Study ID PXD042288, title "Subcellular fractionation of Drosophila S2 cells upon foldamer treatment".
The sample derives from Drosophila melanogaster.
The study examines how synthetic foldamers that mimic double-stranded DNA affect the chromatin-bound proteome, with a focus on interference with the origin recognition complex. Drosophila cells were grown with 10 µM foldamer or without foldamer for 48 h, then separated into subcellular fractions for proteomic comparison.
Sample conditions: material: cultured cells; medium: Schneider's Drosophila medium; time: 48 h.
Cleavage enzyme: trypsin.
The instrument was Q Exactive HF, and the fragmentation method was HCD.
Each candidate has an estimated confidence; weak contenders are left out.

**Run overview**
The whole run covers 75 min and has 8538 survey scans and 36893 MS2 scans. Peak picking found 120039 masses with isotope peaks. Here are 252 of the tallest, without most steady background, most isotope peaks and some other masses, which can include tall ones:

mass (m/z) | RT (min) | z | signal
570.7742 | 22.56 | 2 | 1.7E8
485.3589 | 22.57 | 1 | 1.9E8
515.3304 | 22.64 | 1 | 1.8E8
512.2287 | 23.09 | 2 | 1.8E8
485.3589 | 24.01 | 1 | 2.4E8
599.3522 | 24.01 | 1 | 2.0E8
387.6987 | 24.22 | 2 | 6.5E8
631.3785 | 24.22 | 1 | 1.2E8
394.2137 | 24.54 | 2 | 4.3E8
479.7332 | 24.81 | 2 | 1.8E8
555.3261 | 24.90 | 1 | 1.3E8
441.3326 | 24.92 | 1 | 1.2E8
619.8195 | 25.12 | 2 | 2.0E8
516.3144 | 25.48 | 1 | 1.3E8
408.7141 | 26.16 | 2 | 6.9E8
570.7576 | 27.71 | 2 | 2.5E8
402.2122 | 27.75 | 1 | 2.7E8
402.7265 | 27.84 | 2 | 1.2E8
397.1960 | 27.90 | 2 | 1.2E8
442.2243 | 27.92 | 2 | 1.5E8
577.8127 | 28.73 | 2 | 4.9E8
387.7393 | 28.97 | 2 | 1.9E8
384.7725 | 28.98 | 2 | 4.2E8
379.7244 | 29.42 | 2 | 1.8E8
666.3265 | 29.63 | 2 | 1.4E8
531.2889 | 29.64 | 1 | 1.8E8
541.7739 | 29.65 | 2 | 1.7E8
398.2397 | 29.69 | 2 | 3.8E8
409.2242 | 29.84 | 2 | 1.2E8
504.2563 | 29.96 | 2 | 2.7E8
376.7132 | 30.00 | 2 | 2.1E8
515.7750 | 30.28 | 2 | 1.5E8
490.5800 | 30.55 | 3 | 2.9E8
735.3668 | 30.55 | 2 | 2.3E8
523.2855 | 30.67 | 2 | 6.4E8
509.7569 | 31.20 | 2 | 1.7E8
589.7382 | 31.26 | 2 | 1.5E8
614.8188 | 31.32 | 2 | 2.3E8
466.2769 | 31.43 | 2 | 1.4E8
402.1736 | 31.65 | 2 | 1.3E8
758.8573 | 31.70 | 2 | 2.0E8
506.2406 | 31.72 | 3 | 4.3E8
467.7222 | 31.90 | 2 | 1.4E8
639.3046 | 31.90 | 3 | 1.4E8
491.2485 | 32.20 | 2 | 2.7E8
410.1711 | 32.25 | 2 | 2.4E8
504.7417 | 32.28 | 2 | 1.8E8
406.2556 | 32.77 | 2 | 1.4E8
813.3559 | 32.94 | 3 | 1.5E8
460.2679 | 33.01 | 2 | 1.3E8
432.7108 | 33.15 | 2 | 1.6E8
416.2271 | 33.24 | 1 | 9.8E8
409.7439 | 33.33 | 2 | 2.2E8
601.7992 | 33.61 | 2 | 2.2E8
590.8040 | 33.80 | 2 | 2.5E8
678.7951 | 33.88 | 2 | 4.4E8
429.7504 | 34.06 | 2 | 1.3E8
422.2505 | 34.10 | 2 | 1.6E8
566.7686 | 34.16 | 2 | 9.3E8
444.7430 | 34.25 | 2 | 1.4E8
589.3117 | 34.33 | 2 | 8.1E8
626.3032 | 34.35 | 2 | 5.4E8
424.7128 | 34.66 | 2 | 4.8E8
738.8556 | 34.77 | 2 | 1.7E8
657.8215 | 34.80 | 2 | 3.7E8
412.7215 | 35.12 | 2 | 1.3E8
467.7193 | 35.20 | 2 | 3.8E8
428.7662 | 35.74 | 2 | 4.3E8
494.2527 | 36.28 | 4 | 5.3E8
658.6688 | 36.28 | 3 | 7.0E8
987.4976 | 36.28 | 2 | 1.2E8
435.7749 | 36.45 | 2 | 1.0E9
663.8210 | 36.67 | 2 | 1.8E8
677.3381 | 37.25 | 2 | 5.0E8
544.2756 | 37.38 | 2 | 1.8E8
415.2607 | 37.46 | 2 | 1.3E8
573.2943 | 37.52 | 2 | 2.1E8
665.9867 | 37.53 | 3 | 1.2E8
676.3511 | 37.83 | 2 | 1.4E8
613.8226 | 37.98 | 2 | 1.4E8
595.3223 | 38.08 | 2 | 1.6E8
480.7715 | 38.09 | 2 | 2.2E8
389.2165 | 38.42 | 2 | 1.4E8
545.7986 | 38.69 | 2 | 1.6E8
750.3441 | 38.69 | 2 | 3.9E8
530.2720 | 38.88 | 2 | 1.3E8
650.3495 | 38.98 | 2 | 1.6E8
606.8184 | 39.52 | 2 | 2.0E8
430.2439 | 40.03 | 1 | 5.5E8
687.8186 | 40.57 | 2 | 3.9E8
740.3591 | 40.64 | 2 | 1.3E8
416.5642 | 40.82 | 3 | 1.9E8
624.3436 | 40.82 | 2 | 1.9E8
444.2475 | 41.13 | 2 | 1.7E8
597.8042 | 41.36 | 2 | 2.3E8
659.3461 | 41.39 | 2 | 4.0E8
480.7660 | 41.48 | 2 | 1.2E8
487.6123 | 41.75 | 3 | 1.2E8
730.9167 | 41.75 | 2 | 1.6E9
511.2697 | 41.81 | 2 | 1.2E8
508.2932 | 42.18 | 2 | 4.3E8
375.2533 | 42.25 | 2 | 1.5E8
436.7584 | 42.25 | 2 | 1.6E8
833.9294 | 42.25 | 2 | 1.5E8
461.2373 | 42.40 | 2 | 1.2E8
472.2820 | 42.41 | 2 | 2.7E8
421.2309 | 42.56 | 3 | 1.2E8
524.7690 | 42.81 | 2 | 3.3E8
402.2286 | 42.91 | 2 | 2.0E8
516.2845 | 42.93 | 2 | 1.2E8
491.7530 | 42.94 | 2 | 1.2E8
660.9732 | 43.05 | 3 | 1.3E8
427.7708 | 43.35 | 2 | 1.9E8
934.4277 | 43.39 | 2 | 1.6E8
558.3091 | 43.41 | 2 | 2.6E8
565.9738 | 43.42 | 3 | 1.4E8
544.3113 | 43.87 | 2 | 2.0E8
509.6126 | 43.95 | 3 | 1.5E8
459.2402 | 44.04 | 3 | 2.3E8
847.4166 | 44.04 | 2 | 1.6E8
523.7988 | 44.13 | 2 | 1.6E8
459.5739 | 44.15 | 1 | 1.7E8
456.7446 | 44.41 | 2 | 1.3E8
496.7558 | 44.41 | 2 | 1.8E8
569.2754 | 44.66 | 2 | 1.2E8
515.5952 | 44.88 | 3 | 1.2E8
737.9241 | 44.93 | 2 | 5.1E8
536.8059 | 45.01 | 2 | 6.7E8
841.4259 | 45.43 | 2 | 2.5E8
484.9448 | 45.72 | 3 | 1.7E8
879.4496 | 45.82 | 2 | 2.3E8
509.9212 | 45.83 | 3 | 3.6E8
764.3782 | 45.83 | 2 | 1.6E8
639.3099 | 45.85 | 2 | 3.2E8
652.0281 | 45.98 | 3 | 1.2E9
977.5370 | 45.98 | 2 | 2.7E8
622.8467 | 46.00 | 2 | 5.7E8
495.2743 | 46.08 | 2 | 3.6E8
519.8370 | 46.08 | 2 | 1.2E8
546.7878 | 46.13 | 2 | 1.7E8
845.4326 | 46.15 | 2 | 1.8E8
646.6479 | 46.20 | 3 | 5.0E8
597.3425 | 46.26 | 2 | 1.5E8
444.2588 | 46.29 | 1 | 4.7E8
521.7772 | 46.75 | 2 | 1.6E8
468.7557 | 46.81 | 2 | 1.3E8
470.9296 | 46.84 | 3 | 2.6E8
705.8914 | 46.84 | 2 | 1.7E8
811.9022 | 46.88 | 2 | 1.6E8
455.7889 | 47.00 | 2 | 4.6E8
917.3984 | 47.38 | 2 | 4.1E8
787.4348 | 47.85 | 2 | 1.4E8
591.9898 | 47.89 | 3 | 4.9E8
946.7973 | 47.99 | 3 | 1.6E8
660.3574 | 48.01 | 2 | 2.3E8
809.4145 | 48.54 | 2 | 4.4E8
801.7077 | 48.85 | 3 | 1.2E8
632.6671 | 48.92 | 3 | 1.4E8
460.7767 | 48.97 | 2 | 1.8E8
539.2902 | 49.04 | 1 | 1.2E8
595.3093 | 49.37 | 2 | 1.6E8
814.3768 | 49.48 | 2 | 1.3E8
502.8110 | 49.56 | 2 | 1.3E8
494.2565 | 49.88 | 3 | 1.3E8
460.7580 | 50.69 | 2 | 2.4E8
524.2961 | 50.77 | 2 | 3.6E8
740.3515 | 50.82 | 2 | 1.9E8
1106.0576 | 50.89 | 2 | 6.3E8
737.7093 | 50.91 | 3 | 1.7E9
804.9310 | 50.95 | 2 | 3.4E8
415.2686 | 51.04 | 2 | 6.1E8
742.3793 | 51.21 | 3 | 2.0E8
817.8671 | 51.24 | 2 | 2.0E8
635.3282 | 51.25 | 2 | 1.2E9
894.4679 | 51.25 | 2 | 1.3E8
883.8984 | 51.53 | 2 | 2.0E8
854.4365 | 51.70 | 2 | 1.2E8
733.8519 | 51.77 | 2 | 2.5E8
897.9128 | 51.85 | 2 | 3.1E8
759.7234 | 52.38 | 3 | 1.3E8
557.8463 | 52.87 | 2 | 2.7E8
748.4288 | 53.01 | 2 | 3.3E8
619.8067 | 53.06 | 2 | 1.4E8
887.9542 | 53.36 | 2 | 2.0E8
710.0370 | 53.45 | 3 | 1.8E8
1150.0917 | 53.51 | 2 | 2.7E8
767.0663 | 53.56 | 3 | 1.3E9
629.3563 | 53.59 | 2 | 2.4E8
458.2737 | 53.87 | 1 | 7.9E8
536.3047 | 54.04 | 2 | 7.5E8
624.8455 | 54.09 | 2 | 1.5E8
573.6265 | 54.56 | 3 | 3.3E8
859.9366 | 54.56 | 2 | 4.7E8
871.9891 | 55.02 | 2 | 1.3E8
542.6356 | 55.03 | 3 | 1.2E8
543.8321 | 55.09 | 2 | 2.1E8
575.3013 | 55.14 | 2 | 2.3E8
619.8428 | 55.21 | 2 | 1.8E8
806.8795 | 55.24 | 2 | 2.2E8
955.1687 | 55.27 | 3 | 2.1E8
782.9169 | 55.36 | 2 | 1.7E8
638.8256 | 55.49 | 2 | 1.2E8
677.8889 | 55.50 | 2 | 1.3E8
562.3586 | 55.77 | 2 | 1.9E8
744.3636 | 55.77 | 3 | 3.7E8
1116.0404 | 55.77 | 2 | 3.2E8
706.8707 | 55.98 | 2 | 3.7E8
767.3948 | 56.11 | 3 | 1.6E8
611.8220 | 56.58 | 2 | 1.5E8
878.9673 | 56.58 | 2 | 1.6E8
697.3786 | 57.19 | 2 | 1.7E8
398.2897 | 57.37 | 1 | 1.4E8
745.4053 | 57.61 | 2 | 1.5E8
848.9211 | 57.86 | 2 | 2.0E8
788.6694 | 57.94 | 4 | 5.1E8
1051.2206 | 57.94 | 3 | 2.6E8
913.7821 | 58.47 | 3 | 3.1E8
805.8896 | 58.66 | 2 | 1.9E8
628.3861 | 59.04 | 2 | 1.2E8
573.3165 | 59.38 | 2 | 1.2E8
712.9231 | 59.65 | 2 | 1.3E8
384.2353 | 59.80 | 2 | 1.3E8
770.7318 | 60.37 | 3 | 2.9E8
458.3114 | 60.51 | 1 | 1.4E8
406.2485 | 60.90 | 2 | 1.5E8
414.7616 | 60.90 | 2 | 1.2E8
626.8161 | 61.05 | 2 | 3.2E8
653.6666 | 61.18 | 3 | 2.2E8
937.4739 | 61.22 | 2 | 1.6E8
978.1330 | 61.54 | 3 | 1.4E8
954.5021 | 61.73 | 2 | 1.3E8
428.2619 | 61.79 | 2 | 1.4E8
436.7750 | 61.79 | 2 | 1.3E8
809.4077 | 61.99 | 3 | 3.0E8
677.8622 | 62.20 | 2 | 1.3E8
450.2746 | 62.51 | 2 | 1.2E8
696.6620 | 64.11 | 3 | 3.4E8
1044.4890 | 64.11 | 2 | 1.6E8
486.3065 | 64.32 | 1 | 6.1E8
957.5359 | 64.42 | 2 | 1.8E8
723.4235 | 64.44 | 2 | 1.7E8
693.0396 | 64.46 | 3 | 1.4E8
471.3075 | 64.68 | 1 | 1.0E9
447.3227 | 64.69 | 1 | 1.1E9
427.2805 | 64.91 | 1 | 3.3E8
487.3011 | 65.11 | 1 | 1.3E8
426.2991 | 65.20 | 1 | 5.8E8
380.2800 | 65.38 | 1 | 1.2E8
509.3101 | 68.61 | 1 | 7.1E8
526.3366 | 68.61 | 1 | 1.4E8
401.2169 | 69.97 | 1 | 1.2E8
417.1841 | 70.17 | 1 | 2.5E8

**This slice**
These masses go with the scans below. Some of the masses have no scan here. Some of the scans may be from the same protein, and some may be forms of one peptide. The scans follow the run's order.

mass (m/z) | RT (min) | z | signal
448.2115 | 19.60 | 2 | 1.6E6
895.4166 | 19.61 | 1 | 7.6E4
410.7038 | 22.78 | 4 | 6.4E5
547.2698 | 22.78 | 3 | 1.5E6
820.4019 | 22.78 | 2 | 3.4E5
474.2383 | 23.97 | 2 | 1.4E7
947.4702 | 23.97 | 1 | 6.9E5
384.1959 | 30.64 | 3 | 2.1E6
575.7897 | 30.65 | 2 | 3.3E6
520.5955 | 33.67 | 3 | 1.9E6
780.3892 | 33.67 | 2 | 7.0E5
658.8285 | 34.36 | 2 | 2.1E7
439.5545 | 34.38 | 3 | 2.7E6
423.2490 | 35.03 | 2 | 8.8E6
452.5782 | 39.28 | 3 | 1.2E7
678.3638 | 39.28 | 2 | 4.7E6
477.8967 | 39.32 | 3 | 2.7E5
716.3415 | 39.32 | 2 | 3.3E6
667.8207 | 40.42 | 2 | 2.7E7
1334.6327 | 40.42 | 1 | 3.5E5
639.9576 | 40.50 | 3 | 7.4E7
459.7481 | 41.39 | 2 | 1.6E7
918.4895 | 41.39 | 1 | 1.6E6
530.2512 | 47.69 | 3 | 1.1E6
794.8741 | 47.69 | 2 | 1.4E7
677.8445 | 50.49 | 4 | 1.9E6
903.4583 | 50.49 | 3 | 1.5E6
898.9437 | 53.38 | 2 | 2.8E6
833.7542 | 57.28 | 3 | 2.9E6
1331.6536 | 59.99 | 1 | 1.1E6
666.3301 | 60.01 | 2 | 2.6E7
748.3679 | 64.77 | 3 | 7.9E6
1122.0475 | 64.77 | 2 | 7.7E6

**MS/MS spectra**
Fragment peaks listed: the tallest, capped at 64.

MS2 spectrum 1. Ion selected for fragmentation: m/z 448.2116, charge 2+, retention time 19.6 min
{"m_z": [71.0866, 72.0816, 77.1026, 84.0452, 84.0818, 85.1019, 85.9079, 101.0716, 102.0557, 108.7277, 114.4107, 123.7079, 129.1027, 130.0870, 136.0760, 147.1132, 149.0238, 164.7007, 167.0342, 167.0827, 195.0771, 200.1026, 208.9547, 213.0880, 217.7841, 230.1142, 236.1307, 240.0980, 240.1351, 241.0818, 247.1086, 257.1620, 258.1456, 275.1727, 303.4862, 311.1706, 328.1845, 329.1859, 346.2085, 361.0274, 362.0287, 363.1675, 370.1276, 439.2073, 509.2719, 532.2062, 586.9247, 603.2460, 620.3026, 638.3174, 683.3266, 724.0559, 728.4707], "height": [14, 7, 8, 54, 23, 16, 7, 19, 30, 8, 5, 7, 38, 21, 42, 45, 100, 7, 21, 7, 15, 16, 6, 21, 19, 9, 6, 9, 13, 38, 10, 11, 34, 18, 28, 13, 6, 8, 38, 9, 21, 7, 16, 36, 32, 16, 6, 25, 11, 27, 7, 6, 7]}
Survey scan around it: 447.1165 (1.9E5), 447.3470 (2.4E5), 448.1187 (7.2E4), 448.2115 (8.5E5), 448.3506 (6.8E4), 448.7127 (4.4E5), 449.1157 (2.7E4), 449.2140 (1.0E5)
ID: QEEYAQK, secure, 99%
Interpreted peaks: 84.0452 (immonium E-H2O), 147.1132 (y1), 136.0760 (immonium Y), 241.0818 (b2-NH3), 129.1027 (y1-H2O), 346.2085 (y3), 439.2073 (precursor-H2O²⁺), 258.1456 (y2-NH3), 509.2719 (y4), 102.0557 (immonium E), 638.3174 (y5), 603.2460 (b5-H2O), 84.0818 (immonium K-NH3), 130.0870 (y1-NH3), 101.0716 (a1), 275.1727 (y2), 370.1276 (b3-NH3), 532.2062 (b4-H2O), 200.1026 (int(AQ)), 257.1620 (y2-H2O), 620.3026 (y5-H2O), 230.1142 (a2), 240.0980 (b2-H2O), 329.1859 (y3-NH3), 363.1675 (int(YAQ))

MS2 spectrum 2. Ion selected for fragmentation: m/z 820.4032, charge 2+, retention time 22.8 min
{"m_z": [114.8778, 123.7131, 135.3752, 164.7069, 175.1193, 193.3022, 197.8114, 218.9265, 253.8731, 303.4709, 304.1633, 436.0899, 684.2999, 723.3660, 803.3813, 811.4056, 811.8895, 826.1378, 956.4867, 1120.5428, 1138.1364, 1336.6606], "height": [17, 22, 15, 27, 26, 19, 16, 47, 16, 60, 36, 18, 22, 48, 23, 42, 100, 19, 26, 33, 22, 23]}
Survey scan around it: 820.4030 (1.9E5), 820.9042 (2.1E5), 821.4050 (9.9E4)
ID: HPERPIPEHNEER, probable, 90%
Interpreted peaks: 811.8895 (precursor-NH3²⁺), 811.4056 (precursor-H2O²⁺), 304.1633 (y2), 1120.5428 (y9), 956.4867 (b8), 175.1193 (y1), 1336.6606 (b11), 684.2999 (y5)

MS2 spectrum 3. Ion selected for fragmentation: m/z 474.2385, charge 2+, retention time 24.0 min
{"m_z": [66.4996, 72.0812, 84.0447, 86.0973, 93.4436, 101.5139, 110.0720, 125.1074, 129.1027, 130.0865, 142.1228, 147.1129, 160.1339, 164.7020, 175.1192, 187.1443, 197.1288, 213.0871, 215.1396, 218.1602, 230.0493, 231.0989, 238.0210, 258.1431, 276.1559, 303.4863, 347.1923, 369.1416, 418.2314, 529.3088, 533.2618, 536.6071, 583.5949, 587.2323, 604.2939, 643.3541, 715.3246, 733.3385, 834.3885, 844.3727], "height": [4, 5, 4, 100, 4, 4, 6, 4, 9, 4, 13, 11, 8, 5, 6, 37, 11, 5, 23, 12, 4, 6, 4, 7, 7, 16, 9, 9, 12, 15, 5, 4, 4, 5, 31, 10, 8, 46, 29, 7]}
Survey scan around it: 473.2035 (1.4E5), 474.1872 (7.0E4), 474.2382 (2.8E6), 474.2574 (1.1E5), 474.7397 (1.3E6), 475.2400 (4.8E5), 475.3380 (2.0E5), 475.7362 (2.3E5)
ID: LTEADAAEK, secure, 99%
Interpreted peaks: 86.0973 (immonium L/I), 733.3385 (y7), 187.1443 (a2), 604.2939 (y6), 834.3885 (y8), 215.1396 (b2), 418.2314 (y4), 197.1288 (b2-H2O), 147.1129 (y1), 347.1923 (y3), 129.1027 (y1-H2O), 715.3246 (y7-H2O), 276.1559 (y2), 258.1431 (y2-H2O), 231.0989 (int(TE)), 533.2618 (y5), 213.0871 (int(TE-H2O)), 84.0447 (immonium E-H2O), 130.0865 (y1-NH3)

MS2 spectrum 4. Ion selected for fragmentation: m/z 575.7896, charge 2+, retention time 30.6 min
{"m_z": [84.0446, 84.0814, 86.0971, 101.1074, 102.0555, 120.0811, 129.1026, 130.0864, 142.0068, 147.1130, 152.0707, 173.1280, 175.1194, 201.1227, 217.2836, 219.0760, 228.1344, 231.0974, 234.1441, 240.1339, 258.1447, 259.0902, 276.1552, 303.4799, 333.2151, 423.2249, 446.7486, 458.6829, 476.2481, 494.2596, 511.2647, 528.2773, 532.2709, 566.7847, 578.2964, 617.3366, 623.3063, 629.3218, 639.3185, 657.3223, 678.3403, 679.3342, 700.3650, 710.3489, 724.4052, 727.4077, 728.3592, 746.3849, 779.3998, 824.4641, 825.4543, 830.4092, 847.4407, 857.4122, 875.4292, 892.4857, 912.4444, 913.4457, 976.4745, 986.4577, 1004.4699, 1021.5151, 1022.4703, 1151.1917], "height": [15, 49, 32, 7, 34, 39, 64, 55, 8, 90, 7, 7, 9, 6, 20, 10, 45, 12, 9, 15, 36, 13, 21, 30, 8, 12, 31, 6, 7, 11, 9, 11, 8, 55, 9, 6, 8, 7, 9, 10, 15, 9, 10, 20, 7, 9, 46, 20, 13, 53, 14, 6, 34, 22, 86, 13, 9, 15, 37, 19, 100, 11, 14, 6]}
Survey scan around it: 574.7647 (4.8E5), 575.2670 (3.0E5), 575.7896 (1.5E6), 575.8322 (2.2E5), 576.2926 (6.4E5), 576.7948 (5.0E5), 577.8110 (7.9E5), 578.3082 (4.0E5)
ID: EEIREAFEK, secure, 99%
Interpreted peaks: 1004.4699 (b8), 147.1130 (y1), 875.4292 (b7), 129.1026 (y1-H2O), 566.7847 (precursor-H2O²⁺), 130.0864 (y1-NH3), 84.0814 (immonium K-NH3), 728.3592 (b6), 120.0811 (immonium F), 976.4745 (a8), 258.1447 (y2-H2O), 102.0555 (a1), 86.0971 (immonium L/I), 446.7486 (y7²⁺), 857.4122 (b7-H2O), 276.1552 (y2), 710.3489 (b6-H2O), 986.4577 (b8-H2O), 84.0446 (immonium E-H2O), 779.3998 (y6), 259.0902 (b2), 892.4857 (y7), 423.2249 (y3), 231.0974 (a2), 494.2596 (y4), 528.2773 (b4), 1021.5151 (y8), 657.3223 (b5), 700.3650 (a6), 639.3185 (b5-H2O), 511.2647 (y8²⁺), 623.3063 (y5), 629.3218 (a5), 101.1074 (immonium K), 476.2481 (y4-H2O)

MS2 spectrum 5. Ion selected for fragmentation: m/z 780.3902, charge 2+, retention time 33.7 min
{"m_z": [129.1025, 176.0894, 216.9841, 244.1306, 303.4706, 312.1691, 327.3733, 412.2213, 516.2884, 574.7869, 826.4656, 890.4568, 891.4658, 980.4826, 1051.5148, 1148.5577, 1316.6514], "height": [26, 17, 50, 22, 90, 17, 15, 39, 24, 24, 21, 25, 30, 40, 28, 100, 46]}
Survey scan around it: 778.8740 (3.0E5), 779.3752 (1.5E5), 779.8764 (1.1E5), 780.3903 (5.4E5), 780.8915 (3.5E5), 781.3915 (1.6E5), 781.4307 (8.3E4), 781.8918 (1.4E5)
ID: KDPAPAAEEAAGGFTK, probable, 90%
Interpreted peaks: 1148.5577 (y12), 1316.6514 (y14), 980.4826 (b10), 412.2213 (b4), 1051.5148 (b11), 129.1025 (y1-H2O), 574.7869 (y12²⁺), 244.1306 (b2)

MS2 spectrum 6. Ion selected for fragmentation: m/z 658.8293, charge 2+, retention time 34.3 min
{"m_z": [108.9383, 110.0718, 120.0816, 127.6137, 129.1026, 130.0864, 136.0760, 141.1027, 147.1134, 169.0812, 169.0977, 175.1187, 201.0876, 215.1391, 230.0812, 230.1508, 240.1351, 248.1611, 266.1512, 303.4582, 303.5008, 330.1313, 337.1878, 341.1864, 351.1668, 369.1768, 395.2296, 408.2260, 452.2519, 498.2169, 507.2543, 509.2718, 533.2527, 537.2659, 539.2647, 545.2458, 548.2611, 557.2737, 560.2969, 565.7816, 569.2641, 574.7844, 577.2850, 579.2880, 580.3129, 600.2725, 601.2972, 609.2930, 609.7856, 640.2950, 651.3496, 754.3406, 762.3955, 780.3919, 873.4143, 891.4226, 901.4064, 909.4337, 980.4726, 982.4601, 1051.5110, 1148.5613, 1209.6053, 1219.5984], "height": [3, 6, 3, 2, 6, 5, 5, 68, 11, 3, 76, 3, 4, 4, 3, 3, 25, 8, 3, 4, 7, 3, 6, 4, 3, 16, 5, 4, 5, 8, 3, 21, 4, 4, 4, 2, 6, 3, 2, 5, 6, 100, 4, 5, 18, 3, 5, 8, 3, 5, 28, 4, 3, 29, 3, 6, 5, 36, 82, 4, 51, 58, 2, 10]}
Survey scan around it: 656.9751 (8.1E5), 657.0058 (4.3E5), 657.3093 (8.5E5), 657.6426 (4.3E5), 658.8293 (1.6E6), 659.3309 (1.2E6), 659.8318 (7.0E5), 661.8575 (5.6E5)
Compared with scan 5, this peptide measures about 243.12 Da lighter. The peaks in common include that scan's y12 and y12²⁺. Moved by the same mass: scan 5's b4 to 169.0977 (b2 here).
ID: PAPAAEEAAGGFTK, secure, 99%
Interpreted peaks: 574.7844 (y12²⁺), 980.4726 (y10), 169.0977 (b2), 141.1027 (a2), 1148.5613 (y12), 1051.5110 (y11), 909.4337 (y9), 780.3919 (y8), 651.3496 (y7), 240.1351 (int(APA)), 509.2718 (y5), 580.3129 (y6), 369.1768 (int(PAAE)), 147.1134 (y1), 1219.5984 (y13), 248.1611 (y2), 337.1878 (b4), 129.1026 (y1-H2O), 891.4226 (y9-H2O), 395.2296 (y3), 601.2972 (y13-H2O²⁺), 130.0864 (y1-NH3), 565.7816 (y12-H2O²⁺), 452.2519 (y4), 201.0876 (int(AE)), 408.2260 (b5), 537.2659 (b6), 266.1512 (b3), 120.0816 (immonium F), 230.1508 (y2-H2O), 330.1313 (int(AEE))

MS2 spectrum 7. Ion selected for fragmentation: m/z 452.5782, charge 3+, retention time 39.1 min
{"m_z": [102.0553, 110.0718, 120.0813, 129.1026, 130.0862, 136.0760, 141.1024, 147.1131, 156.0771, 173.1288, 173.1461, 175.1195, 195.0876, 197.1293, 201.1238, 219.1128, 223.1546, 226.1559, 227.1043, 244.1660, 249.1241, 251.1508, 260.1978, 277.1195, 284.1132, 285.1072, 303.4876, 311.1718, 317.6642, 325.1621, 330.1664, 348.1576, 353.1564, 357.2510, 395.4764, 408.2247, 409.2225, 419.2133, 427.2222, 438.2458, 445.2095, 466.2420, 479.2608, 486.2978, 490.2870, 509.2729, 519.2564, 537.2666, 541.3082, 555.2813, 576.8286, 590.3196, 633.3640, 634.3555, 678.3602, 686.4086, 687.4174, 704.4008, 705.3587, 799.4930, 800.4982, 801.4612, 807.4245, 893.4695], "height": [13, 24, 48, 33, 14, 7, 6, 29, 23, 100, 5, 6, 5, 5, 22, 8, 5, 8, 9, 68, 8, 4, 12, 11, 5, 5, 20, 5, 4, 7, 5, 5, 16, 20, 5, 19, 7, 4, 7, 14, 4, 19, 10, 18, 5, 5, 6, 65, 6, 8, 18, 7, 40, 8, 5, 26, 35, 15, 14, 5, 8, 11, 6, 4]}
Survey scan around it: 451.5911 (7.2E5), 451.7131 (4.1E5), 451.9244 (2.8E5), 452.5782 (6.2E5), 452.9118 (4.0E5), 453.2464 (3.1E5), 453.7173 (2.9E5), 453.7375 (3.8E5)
ID: EAKPEPAFELPK, secure, 99%
Interpreted peaks: 244.1660 (y2), 537.2666 (b5-H2O), 120.0813 (immonium F), 633.3640 (y5), 129.1026 (y1-H2O), 147.1131 (y1), 357.2510 (y3), 408.2247 (b4-H2O), 486.2978 (y4), 704.4008 (y6), 130.0862 (y1-NH3), 705.3587 (b7-H2O), 102.0553 (a1), 801.4612 (y7), 277.1195 (int(FE)), 227.1043 (int(PE)), 555.2813 (b5), 219.1128 (int(AF)), 226.1559 (y2-H2O), 249.1241 (int(FE-CO)), 311.1718 (b3-H2O), 348.1576 (int(AFE)), 317.6642 (b6-H2O²⁺), 445.2095 (int(EPAF))

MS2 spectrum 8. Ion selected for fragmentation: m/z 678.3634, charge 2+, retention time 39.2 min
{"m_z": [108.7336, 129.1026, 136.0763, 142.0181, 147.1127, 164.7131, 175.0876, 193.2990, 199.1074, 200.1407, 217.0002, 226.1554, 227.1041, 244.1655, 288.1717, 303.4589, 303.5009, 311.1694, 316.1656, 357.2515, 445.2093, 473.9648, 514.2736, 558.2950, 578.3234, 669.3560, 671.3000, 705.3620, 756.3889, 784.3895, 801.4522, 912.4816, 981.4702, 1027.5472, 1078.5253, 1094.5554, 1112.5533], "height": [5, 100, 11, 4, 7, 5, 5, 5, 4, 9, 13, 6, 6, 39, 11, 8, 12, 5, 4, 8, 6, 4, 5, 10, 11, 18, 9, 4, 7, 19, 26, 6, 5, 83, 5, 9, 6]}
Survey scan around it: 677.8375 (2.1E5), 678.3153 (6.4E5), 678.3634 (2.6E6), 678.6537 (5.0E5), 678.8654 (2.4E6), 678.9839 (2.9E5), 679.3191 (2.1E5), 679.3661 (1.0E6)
The same neutral mass as scan 7, in a different charge state and at about the same time. The peaks in common include scan 7's y1, y2, y3 and y7.
ID: EAKPEPAFELPK, secure, 99%
Interpreted peaks: 129.1026 (y1-H2O), 1027.5472 (y9), 244.1655 (y2), 801.4522 (y7), 669.3560 (precursor-H2O²⁺), 578.3234 (y10²⁺), 558.2950 (int(PAFEL)), 200.1407 (int(AK)), 1094.5554 (b10-H2O), 671.3000 (int(PEPAFE)), 357.2515 (y3), 147.1127 (y1), 445.2093 (int(EPAF)), 227.1041 (int(PE)), 226.1554 (y2-H2O), 912.4816 (y8-H2O), 1112.5533 (b10), 981.4702 (b9-H2O), 514.2736 (y9²⁺), 311.1694 (b3-H2O), 705.3620 (b7-H2O), 316.1656 (int(PAF)), 199.1074 (int(PE-CO))

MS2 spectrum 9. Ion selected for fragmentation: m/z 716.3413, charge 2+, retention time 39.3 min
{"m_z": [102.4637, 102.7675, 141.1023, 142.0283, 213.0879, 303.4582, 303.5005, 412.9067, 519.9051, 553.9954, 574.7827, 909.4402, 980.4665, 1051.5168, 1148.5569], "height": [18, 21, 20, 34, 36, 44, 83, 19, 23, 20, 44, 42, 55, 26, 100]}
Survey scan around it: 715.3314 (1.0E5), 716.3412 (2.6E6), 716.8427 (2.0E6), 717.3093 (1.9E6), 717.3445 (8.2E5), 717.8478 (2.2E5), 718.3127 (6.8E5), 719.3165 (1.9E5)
Compared with scan 6, the neutral mass is about 115.02 Da heavier. Recurring here: that scan's y9, y10, y11, y12 and y12²⁺.
ID: DPAPAAEEAAGGFTK, probable, 90%
Interpreted peaks: 1148.5569 (y12), 980.4665 (y10), 574.7827 (y12²⁺), 909.4402 (y9), 213.0879 (b2), 1051.5168 (y11)

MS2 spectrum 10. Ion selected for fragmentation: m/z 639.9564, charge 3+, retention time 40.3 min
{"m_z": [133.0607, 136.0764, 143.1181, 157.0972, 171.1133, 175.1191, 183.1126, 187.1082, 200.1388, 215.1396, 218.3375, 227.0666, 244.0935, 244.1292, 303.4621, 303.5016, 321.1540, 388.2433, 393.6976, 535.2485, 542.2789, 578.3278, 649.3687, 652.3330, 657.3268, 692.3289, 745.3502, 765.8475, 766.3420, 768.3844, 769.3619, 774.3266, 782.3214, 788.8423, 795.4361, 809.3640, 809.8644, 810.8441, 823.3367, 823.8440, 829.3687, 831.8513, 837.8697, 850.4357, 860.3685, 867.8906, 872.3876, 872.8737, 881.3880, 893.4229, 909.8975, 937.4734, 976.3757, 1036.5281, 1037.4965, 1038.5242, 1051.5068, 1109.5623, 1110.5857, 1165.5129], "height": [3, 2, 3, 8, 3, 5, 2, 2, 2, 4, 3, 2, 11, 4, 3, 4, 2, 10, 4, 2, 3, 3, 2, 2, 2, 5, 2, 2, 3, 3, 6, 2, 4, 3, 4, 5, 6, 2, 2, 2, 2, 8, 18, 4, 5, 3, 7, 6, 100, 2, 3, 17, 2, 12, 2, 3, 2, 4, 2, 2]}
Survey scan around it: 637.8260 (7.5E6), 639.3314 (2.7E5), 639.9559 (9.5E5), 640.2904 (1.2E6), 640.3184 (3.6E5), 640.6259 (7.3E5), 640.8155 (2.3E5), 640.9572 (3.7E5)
ID: no confident match

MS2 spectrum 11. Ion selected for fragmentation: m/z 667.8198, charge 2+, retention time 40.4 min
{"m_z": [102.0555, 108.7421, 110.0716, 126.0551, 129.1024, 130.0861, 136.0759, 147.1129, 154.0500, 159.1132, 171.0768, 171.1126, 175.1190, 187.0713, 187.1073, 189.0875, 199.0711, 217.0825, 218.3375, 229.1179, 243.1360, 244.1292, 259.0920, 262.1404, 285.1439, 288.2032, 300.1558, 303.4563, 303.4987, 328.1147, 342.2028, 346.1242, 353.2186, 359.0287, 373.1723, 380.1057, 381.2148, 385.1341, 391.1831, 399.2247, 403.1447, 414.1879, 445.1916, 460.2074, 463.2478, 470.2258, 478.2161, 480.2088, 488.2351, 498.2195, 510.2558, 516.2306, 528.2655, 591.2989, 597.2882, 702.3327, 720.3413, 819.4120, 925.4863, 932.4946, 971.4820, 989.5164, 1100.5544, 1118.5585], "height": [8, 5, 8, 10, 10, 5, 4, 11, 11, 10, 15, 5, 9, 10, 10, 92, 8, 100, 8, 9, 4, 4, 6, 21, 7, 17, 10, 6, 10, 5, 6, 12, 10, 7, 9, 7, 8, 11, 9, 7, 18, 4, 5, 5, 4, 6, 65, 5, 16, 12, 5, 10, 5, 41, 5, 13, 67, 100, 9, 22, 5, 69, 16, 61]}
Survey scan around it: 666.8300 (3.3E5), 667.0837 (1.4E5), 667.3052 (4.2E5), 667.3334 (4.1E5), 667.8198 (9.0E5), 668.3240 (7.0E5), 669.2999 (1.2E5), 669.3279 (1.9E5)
ID: SEEGLVEISEDK, secure, 99%
Interpreted peaks: 819.4120 (y7), 217.0825 (b2), 189.0875 (a2), 989.5164 (y9), 720.3413 (y6), 478.2161 (y4), 1118.5585 (y10), 591.2989 (y5), 932.4946 (y8), 262.1404 (y2), 403.1447 (b4), 488.2351 (a5), 1100.5544 (y10-H2O), 702.3327 (y6-H2O), 346.1242 (b3), 498.2195 (b5-H2O), 147.1129 (y1), 385.1341 (b4-H2O), 300.1558 (int(EGL)), 516.2306 (b5), 129.1024 (y1-H2O), 187.0713 (int(EG)), 391.1831 (y3), 229.1179 (int(VE)), 373.1723 (y3-H2O), 102.0555 (immonium E), 199.0711 (b2-H2O), 399.2247 (int(EGLV)), 342.2028 (int(LVE)), 259.0920 (int(EE)), 597.2882 (b6-H2O), 460.2074 (y4-H2O), 328.1147 (b3-H2O), 445.1916 (int(ISED)), 171.1126 (int(GL)), 130.0861 (y1-NH3), 244.1292 (y2-H2O), 243.1360 (int(EI))

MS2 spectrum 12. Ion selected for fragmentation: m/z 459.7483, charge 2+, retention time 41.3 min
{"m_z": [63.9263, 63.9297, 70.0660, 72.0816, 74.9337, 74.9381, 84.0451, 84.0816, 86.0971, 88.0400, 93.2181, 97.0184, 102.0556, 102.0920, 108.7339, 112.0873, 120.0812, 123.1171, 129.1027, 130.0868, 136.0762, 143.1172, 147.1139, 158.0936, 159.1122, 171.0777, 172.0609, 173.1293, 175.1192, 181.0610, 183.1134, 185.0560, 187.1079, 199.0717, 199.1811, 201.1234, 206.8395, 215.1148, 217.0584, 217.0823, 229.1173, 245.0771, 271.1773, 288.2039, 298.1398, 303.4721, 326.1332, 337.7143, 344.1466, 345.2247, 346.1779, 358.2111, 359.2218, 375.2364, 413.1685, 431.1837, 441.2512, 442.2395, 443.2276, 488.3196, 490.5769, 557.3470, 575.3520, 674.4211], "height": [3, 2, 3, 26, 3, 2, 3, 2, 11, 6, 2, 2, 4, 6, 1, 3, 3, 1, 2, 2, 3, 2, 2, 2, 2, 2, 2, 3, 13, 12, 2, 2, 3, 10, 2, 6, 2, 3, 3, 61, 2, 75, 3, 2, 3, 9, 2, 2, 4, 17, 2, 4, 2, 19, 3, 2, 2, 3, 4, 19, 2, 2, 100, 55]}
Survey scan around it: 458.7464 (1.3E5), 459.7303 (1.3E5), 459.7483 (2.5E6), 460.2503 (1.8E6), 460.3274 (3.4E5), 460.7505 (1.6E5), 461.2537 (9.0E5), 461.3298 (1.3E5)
ID: DEVSLSLR, secure, 99%
Interpreted peaks: 575.3520 (y5), 245.0771 (b2), 217.0823 (a2), 674.4211 (y6), 72.0816 (immonium V), 488.3196 (y4), 375.2364 (y3), 175.1192 (y1), 86.0971 (immonium L/I), 201.1234 (int(SL)), 88.0400 (a1), 102.0556 (immonium E), 344.1466 (b3), 358.2111 (y3-NH3), 271.1773 (y2-NH3), 173.1293 (int(SL-CO)), 413.1685 (b4-H2O), 84.0451 (immonium E-H2O), 112.0873 (immonium R-NH3), 187.1079 (int(VS)), 183.1134 (int(SL-H2O)), 288.2039 (y2), 557.3470 (y5-H2O), 229.1173 (int(EV)), 159.1122 (int(VS-CO)), 326.1332 (b3-H2O), 158.0936 (y1-NH3), 337.7143 (y6²⁺)

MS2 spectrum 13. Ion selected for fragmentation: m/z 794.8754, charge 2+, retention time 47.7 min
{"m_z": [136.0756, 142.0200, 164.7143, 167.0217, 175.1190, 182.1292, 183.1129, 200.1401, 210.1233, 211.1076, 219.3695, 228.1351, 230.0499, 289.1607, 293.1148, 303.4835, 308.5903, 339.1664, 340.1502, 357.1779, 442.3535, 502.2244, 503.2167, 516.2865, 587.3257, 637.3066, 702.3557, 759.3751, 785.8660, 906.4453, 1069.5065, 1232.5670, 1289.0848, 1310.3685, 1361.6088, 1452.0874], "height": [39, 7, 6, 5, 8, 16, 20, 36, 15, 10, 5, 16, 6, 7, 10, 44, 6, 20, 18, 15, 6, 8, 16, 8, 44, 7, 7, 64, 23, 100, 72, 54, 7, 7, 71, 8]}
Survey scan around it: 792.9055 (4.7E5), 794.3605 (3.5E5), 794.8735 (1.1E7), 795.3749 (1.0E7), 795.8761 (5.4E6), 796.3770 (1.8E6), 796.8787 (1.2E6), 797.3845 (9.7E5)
ID: QVEYYFGDANLNR, secure, 99%
Interpreted peaks: 906.4453 (y8), 1069.5065 (y9), 1361.6088 (y11), 759.3751 (y7), 1232.5670 (y10), 587.3257 (y5), 136.0756 (immonium Y), 200.1401 (a2), 785.8660 (precursor-H2O²⁺), 339.1664 (b3-H2O), 340.1502 (b3-NH3), 228.1351 (b2), 503.2167 (b4-NH3), 357.1779 (b3), 210.1233 (b2-H2O), 293.1148 (int(EY)), 211.1076 (b2-NH3), 175.1190 (y1), 502.2244 (b4-H2O), 516.2865 (y4), 289.1607 (y2), 702.3557 (y6)

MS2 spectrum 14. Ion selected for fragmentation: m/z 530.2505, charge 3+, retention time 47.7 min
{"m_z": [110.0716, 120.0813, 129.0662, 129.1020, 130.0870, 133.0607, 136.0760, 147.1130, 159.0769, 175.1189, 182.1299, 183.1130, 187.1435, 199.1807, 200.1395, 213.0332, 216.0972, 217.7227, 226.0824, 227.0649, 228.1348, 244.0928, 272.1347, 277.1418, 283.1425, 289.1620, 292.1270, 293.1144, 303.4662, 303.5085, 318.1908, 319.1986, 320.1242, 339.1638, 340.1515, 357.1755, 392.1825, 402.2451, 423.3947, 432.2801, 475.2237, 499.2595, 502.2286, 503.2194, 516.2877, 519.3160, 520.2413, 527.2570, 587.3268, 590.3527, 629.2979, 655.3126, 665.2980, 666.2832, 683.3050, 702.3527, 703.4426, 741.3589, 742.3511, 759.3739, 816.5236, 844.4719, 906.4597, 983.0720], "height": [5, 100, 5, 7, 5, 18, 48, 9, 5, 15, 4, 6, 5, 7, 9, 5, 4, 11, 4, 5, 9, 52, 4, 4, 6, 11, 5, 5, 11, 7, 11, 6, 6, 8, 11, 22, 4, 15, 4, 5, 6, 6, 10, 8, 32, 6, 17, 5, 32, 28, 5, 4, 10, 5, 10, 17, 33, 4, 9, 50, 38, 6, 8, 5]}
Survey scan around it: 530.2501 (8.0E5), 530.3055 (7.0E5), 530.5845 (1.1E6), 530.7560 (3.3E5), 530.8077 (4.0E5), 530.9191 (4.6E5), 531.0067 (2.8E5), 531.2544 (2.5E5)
The same neutral mass as scan 13, at another charge and at about the same time. The peaks in common include scan 13's b2, b3, y1, y2, y4, y5, y6 and y7.
ID: QVEYYFGDANLNR, secure, 99%
Interpreted peaks: 120.0813 (immonium F), 244.0928 (int(GDA)), 759.3739 (y7), 136.0760 (immonium Y), 516.2877 (y4), 587.3268 (y5), 357.1755 (b3), 520.2413 (b4), 702.3527 (y6), 402.2451 (y3), 175.1189 (y1), 289.1620 (y2), 340.1515 (b3-NH3), 683.3050 (b5), 502.2286 (b4-H2O), 665.2980 (b5-H2O), 200.1395 (a2), 742.3511 (y7-NH3), 228.1348 (b2), 503.2194 (b4-NH3), 339.1638 (b3-H2O), 320.1242 (int(FGD)), 499.2595 (y4-NH3), 293.1144 (int(EY)), 666.2832 (b5-NH3), 655.3126 (a5), 741.3589 (y7-H2O), 392.1825 (int(VEY)), 272.1347 (y2-NH3)

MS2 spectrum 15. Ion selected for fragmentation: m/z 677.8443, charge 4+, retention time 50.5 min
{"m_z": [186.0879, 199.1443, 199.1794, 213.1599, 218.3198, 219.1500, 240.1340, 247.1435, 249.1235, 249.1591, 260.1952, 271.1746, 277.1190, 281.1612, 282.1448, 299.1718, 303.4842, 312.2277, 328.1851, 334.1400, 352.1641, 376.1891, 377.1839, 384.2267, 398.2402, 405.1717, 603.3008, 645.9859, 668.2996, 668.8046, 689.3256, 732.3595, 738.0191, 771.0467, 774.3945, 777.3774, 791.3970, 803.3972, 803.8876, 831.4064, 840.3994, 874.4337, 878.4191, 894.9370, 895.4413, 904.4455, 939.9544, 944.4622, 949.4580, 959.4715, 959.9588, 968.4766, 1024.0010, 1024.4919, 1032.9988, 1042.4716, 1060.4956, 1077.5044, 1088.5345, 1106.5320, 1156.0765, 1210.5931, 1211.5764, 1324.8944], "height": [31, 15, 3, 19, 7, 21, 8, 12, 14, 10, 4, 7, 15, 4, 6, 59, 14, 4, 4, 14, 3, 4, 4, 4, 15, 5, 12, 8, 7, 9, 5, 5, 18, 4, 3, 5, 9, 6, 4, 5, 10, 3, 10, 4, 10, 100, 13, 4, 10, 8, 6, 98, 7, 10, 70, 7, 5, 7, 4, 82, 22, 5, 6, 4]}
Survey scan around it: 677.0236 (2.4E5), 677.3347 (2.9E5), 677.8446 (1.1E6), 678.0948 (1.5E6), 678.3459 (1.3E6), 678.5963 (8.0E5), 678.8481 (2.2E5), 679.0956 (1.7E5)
ID: NAIVVFEGAPETSSREEIREAFEK, probable, 90%
Interpreted peaks: 904.4455 (y15²⁺), 968.4766 (y17²⁺), 1106.5320 (y19²⁺), 1032.9988 (y18²⁺), 299.1718 (b3), 186.0879 (b2), 219.1500 (int(VF-CO)), 213.1599 (int(IV)), 738.0191 (y19³⁺), 398.2402 (b4), 277.1190 (int(FE)), 199.1443 (int(VV)), 249.1235 (int(FE-CO)), 334.1400 (int(FEG)), 247.1435 (int(VF)), 603.3008 (y15³⁺), 1024.4919 (y18-NH3²⁺), 895.4413 (y15-H2O²⁺), 791.3970 (y13²⁺), 645.9859 (y17³⁺), 959.4715 (y17-H2O²⁺), 1024.0010 (y18-H2O²⁺), 271.1746 (a3), 282.1448 (b3-NH3), 959.9588 (y17-NH3²⁺), 732.3595 (y12-NH3²⁺), 771.0467 (y20³⁺), 376.1891 (int(VFE)), 312.2277 (int(IVV)), 281.1612 (b3-H2O)

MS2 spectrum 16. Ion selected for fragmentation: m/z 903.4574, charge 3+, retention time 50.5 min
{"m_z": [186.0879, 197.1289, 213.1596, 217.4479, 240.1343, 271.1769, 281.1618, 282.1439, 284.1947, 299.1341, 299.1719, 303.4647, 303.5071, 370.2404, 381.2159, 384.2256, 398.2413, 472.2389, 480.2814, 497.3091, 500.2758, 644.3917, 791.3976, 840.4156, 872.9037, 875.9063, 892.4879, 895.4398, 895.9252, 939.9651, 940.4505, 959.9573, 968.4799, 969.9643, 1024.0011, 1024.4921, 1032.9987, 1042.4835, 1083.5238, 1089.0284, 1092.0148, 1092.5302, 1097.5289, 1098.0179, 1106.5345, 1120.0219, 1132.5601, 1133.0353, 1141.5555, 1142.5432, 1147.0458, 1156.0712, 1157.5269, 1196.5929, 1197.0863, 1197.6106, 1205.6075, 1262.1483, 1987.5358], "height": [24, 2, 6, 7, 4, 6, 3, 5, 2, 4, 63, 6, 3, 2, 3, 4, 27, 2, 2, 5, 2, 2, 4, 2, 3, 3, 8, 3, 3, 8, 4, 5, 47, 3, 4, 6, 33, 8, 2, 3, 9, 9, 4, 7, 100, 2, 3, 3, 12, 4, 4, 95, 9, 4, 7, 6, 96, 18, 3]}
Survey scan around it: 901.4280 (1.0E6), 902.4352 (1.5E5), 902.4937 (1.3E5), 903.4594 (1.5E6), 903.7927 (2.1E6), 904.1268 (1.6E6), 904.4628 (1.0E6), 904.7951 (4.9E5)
The same neutral mass as scan 15, at another charge and at about the same time. The peaks in common include that scan's b2, b3, b4, y13²⁺, y17²⁺, y18²⁺ and y19²⁺.
ID: NAIVVFEGAPETSSREEIREAFEK, probable, 90%
Interpreted peaks: 1106.5345 (y19²⁺), 1205.6075 (y21²⁺), 1156.0712 (y20²⁺), 299.1719 (b3), 968.4799 (y17²⁺), 1032.9987 (y18²⁺), 398.2413 (b4), 186.0879 (b2), 1262.1483 (y22²⁺), 939.9651 (y16²⁺), 892.4879 (y7), 1197.0863 (y21-NH3²⁺), 1098.0179 (y19-NH3²⁺), 271.1769 (a3), 213.1596 (int(IV)), 1024.4921 (y18-NH3²⁺), 497.3091 (b5), 959.9573 (y17-NH3²⁺), 282.1439 (b3-NH3), 791.3976 (y13²⁺), 1024.0011 (y18-H2O²⁺), 1196.5929 (y21-H2O²⁺), 1097.5289 (y19-H2O²⁺), 895.4398 (y15-H2O²⁺), 381.2159 (b4-NH3), 281.1618 (b3-H2O), 1132.5601 (y9-H2O), 895.9252 (y15-NH3²⁺), 480.2814 (b5-NH3)

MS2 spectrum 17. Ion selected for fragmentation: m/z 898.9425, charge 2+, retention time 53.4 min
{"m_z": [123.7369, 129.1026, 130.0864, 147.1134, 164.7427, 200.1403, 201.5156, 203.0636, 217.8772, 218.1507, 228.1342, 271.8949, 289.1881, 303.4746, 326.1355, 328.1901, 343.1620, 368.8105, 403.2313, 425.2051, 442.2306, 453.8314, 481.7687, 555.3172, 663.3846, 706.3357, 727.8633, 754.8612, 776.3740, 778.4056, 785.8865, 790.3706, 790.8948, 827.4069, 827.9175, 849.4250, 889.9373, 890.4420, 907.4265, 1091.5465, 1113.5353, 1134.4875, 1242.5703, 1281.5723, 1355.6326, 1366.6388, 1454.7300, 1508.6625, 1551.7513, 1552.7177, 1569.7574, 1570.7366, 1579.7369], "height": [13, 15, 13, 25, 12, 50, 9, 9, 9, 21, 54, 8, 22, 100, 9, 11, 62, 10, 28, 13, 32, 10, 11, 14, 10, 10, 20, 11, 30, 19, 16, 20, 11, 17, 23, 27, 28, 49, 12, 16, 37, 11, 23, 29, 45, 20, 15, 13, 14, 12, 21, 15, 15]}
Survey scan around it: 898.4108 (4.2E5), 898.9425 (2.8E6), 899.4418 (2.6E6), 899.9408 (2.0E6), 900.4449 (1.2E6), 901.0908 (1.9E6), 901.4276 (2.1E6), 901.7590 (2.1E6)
ID: unidentified

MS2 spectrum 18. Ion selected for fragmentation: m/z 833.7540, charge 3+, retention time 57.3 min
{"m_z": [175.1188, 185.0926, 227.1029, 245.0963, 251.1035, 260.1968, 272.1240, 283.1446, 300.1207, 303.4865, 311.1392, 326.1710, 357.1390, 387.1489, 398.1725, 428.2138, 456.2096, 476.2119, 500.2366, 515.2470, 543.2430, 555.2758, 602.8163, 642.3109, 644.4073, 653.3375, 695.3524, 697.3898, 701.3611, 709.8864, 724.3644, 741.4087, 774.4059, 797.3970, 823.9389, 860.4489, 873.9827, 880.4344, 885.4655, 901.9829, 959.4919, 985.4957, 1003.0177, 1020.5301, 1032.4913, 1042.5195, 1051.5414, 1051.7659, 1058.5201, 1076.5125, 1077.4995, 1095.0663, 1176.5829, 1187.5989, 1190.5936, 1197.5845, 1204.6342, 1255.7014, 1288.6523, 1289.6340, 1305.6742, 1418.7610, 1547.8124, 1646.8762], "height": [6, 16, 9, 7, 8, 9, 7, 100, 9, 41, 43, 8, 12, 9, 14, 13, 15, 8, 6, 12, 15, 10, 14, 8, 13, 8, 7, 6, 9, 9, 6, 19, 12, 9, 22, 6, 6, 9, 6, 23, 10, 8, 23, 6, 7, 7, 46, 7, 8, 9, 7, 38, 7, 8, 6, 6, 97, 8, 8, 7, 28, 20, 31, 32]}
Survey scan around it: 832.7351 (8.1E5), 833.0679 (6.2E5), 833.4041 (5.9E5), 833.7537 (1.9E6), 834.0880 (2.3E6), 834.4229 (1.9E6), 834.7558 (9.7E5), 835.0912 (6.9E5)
ID: FYSPSDGVVELTPSNFDREVLK, secure, 99%
Interpreted peaks: 283.1446 (a2), 1204.6342 (y10), 1051.5414 (y19²⁺), 311.1392 (b2), 1095.0663 (y20²⁺), 1646.8762 (y14), 1547.8124 (y13), 1305.6742 (y11), 901.9829 (y16²⁺), 1003.0177 (y18²⁺), 823.9389 (y14²⁺), 1418.7610 (y12), 185.0926 (int(SP)), 456.2096 (int(PSDGV)), 398.1725 (b3), 602.8163 (y10²⁺), 644.4073 (y5), 774.4059 (y13²⁺), 357.1390 (int(PSDG)), 555.2758 (int(PSDGVV)), 959.4919 (y17²⁺), 701.3611 (y12-NH3²⁺), 260.1968 (y2), 709.8864 (y12²⁺), 387.1489 (int(SPSD)), 300.1207 (int(PSD)), 1288.6523 (y11-NH3), 1187.5989 (y10-NH3), 251.1035 (int(YS)), 653.3375 (y11²⁺), 272.1240 (int(SPS)), 1042.5195 (y19-H2O²⁺), 1176.5829 (y21²⁺), 1020.5301 (y8)

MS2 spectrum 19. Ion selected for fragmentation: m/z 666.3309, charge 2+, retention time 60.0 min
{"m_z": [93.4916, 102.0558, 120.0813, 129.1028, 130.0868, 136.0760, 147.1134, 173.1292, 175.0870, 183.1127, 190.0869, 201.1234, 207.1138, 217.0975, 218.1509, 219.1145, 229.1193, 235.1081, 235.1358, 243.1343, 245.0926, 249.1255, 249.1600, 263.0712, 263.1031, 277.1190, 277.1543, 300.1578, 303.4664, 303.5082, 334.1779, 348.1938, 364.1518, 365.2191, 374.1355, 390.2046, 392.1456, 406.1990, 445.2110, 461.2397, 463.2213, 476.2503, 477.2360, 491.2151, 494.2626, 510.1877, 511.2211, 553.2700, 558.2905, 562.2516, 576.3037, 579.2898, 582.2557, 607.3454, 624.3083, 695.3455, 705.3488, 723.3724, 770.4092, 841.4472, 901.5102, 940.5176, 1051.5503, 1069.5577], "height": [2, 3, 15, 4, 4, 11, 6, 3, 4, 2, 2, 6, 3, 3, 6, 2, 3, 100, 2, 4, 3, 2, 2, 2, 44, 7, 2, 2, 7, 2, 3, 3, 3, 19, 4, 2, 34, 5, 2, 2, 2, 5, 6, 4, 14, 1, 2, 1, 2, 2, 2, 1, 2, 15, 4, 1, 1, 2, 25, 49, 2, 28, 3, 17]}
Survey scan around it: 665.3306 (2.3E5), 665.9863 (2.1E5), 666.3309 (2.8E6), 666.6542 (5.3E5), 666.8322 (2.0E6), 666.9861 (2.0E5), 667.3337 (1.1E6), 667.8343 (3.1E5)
ID: DFEVAYIEFAK, secure, 99%
Interpreted peaks: 235.1081 (a2), 841.4472 (y7), 263.1031 (b2), 392.1456 (b3), 940.5176 (y8), 770.4092 (y6), 365.2191 (y3), 1069.5577 (y9), 120.0813 (immonium F), 607.3454 (y5), 494.2626 (y4), 136.0760 (immonium Y), 277.1190 (int(FE)), 201.1234 (y2-NH3), 147.1134 (y1), 477.2360 (y4-NH3), 218.1509 (y2), 476.2503 (y4-H2O), 406.1990 (int(YIE)), 491.2151 (b4), 129.1028 (y1-H2O), 374.1355 (b3-H2O), 130.0868 (y1-NH3), 243.1343 (int(IE)), 229.1193 (int(EV)), 1051.5503 (y9-H2O), 102.0558 (immonium E), 364.1518 (a3), 334.1779 (int(VAY)), 245.0926 (b2-H2O), 348.1938 (y3-NH3), 390.2046 (int(IEF)), 277.1543 (int(YI)), 461.2397 (int(IEFA)), 249.1255 (int(FE-CO)), 562.2516 (b5), 300.1578 (int(EVA)), 249.1600 (int(YI-CO)), 219.1145 (int(FA)), 463.2213 (a4), 553.2700 (int(YIEF))

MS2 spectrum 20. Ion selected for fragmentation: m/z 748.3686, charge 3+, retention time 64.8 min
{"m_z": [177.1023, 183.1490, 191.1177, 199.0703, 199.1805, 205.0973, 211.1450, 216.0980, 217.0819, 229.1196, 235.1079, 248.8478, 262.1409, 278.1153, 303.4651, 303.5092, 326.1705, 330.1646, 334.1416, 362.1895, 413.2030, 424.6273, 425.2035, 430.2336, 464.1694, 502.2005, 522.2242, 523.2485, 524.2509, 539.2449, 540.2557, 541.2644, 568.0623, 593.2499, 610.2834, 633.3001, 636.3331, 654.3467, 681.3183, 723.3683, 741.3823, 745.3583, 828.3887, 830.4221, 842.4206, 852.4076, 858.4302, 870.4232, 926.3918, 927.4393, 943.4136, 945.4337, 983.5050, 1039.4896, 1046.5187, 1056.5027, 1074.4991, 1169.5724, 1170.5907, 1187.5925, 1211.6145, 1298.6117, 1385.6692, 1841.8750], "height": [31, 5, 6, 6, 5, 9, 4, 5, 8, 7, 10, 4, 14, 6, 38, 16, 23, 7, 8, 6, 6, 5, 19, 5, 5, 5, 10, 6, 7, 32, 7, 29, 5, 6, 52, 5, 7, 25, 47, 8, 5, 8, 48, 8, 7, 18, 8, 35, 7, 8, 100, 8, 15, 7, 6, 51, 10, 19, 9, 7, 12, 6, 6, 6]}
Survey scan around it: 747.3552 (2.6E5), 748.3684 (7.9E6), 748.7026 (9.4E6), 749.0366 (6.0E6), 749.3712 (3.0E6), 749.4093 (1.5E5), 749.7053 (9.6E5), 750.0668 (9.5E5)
ID: GFPLDSQISELLDFAANYDK, secure, 99%
Interpreted peaks: 943.4136 (y8), 610.2834 (y5), 1056.5027 (y9), 828.3887 (y7), 681.3183 (y6), 539.2449 (y4), 177.1023 (a2), 541.2644 (int(PLDSQ)), 654.3467 (int(PLDSQI)), 326.1705 (int(PLD)), 425.2035 (y3), 1169.5724 (y10), 262.1409 (y2), 522.2242 (y4-NH3), 1074.4991 (b10), 205.0973 (b2), 927.4393 (b9-H2O), 217.0819 (int(SE)), 858.4302 (b8), 334.1416 (int(DFA)), 745.3583 (b7), 926.3918 (y8-NH3), 1039.4896 (y9-NH3), 1187.5925 (b11), 330.1646 (int(ISE)), 229.1196 (int(LD)), 413.2030 (int(PLDS)), 199.0703 (int(SE-H2O)), 1298.6117 (y11), 593.2499 (y5-NH3), 1046.5187 (a10), 278.1153 (int(NY)), 1385.6692 (y12), 216.0980 (int(SQ)), 183.1490 (int(PL-CO)), 211.1450 (int(PL))

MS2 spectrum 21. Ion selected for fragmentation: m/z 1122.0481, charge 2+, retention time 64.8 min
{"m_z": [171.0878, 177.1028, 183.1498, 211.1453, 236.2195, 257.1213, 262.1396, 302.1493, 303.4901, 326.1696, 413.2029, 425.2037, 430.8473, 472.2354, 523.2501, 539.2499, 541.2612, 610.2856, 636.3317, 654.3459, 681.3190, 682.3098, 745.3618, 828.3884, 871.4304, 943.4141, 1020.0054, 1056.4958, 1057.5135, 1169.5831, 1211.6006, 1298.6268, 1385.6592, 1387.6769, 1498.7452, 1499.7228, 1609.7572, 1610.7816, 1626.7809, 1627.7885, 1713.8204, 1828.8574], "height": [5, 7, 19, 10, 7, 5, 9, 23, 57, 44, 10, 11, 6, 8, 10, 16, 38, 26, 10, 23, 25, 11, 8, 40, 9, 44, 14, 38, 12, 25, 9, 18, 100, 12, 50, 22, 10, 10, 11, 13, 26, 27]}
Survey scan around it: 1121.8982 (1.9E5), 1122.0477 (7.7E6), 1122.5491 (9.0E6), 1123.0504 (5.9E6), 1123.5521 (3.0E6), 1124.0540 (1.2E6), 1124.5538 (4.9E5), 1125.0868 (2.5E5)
The same neutral mass as scan 20, at another charge and at about the same time. Shared peaks include that scan's y5, y6, y7, y8, y9, y10, y11 and y12.
ID: GFPLDSQISELLDFAANYDK, secure, 99%
Interpreted peaks: 1385.6592 (y12), 1498.7452 (y13), 326.1696 (int(PLD)), 943.4141 (y8), 828.3884 (y7), 1056.4958 (y9), 541.2612 (int(PLDSQ)), 1828.8574 (y16), 610.2856 (y5), 1713.8204 (y15), 681.3190 (y6), 1169.5831 (y10), 302.1493 (b3), 654.3459 (int(PLDSQI)), 183.1498 (int(PL-CO)), 1298.6268 (y11), 539.2499 (y4), 1020.0054 (y18²⁺), 425.2037 (y3), 211.1453 (int(PL)), 413.2029 (int(PLDS)), 1609.7572 (y14-NH3), 262.1396 (y2), 177.1028 (a2)

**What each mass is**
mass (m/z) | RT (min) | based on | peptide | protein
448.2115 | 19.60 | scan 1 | QEEYAQK | La
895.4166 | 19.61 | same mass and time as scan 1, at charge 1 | QEEYAQK | La
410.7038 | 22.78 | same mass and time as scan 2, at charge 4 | HPERPIPEHNEER | La
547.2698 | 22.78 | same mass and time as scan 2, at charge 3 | HPERPIPEHNEER | La
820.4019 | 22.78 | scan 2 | HPERPIPEHNEER | La
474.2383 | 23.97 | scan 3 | LTEADAAEK | La
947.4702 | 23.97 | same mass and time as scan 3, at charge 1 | LTEADAAEK | La
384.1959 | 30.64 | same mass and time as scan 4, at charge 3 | EEIREAFEK | La
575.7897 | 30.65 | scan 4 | EEIREAFEK | La
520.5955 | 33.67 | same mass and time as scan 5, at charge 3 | KDPAPAAEEAAGGFTK | La
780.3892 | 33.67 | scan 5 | KDPAPAAEEAAGGFTK | La
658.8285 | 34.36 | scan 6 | PAPAAEEAAGGFTK | La
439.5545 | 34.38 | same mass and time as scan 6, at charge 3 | PAPAAEEAAGGFTK | La
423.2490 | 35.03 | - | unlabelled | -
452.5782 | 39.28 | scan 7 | EAKPEPAFELPK | La
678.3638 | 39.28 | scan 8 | EAKPEPAFELPK | La
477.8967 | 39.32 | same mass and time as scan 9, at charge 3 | DPAPAAEEAAGGFTK | La
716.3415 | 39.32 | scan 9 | DPAPAAEEAAGGFTK | La
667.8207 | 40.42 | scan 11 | SEEGLVEISEDK | La
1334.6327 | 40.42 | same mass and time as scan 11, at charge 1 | SEEGLVEISEDK | La
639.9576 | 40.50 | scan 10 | unlabelled | -
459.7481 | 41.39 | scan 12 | DEVSLSLR | La
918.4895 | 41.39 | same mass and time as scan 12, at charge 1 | DEVSLSLR | La
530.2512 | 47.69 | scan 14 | QVEYYFGDANLNR | La
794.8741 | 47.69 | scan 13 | QVEYYFGDANLNR | La
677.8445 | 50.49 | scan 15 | NAIVVFEGAPETSSREEIREAFEK | La
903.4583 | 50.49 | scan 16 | NAIVVFEGAPETSSREEIREAFEK | La
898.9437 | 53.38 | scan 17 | unlabelled | -
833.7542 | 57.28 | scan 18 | FYSPSDGVVELTPSNFDREVLK | CaBP1
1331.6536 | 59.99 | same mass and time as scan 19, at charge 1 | DFEVAYIEFAK | La
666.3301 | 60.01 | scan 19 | DFEVAYIEFAK | La
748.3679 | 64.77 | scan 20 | GFPLDSQISELLDFAANYDK | La
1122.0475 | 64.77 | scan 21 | GFPLDSQISELLDFAANYDK | La

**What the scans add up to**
- Scans 1, 2, 3, 4, 5, 6, 7, 8, 9, 11, 12, 13, 14, 15, 16, 19, 20 and 21: 14 peptides of La protein homolog (La, P40796). These scans cover residues 34-49, 57-69, 113-124, 130-142, 155-174, 236-242, 251-286, 289-299, 308-316 and 330-337 of its 390 residues.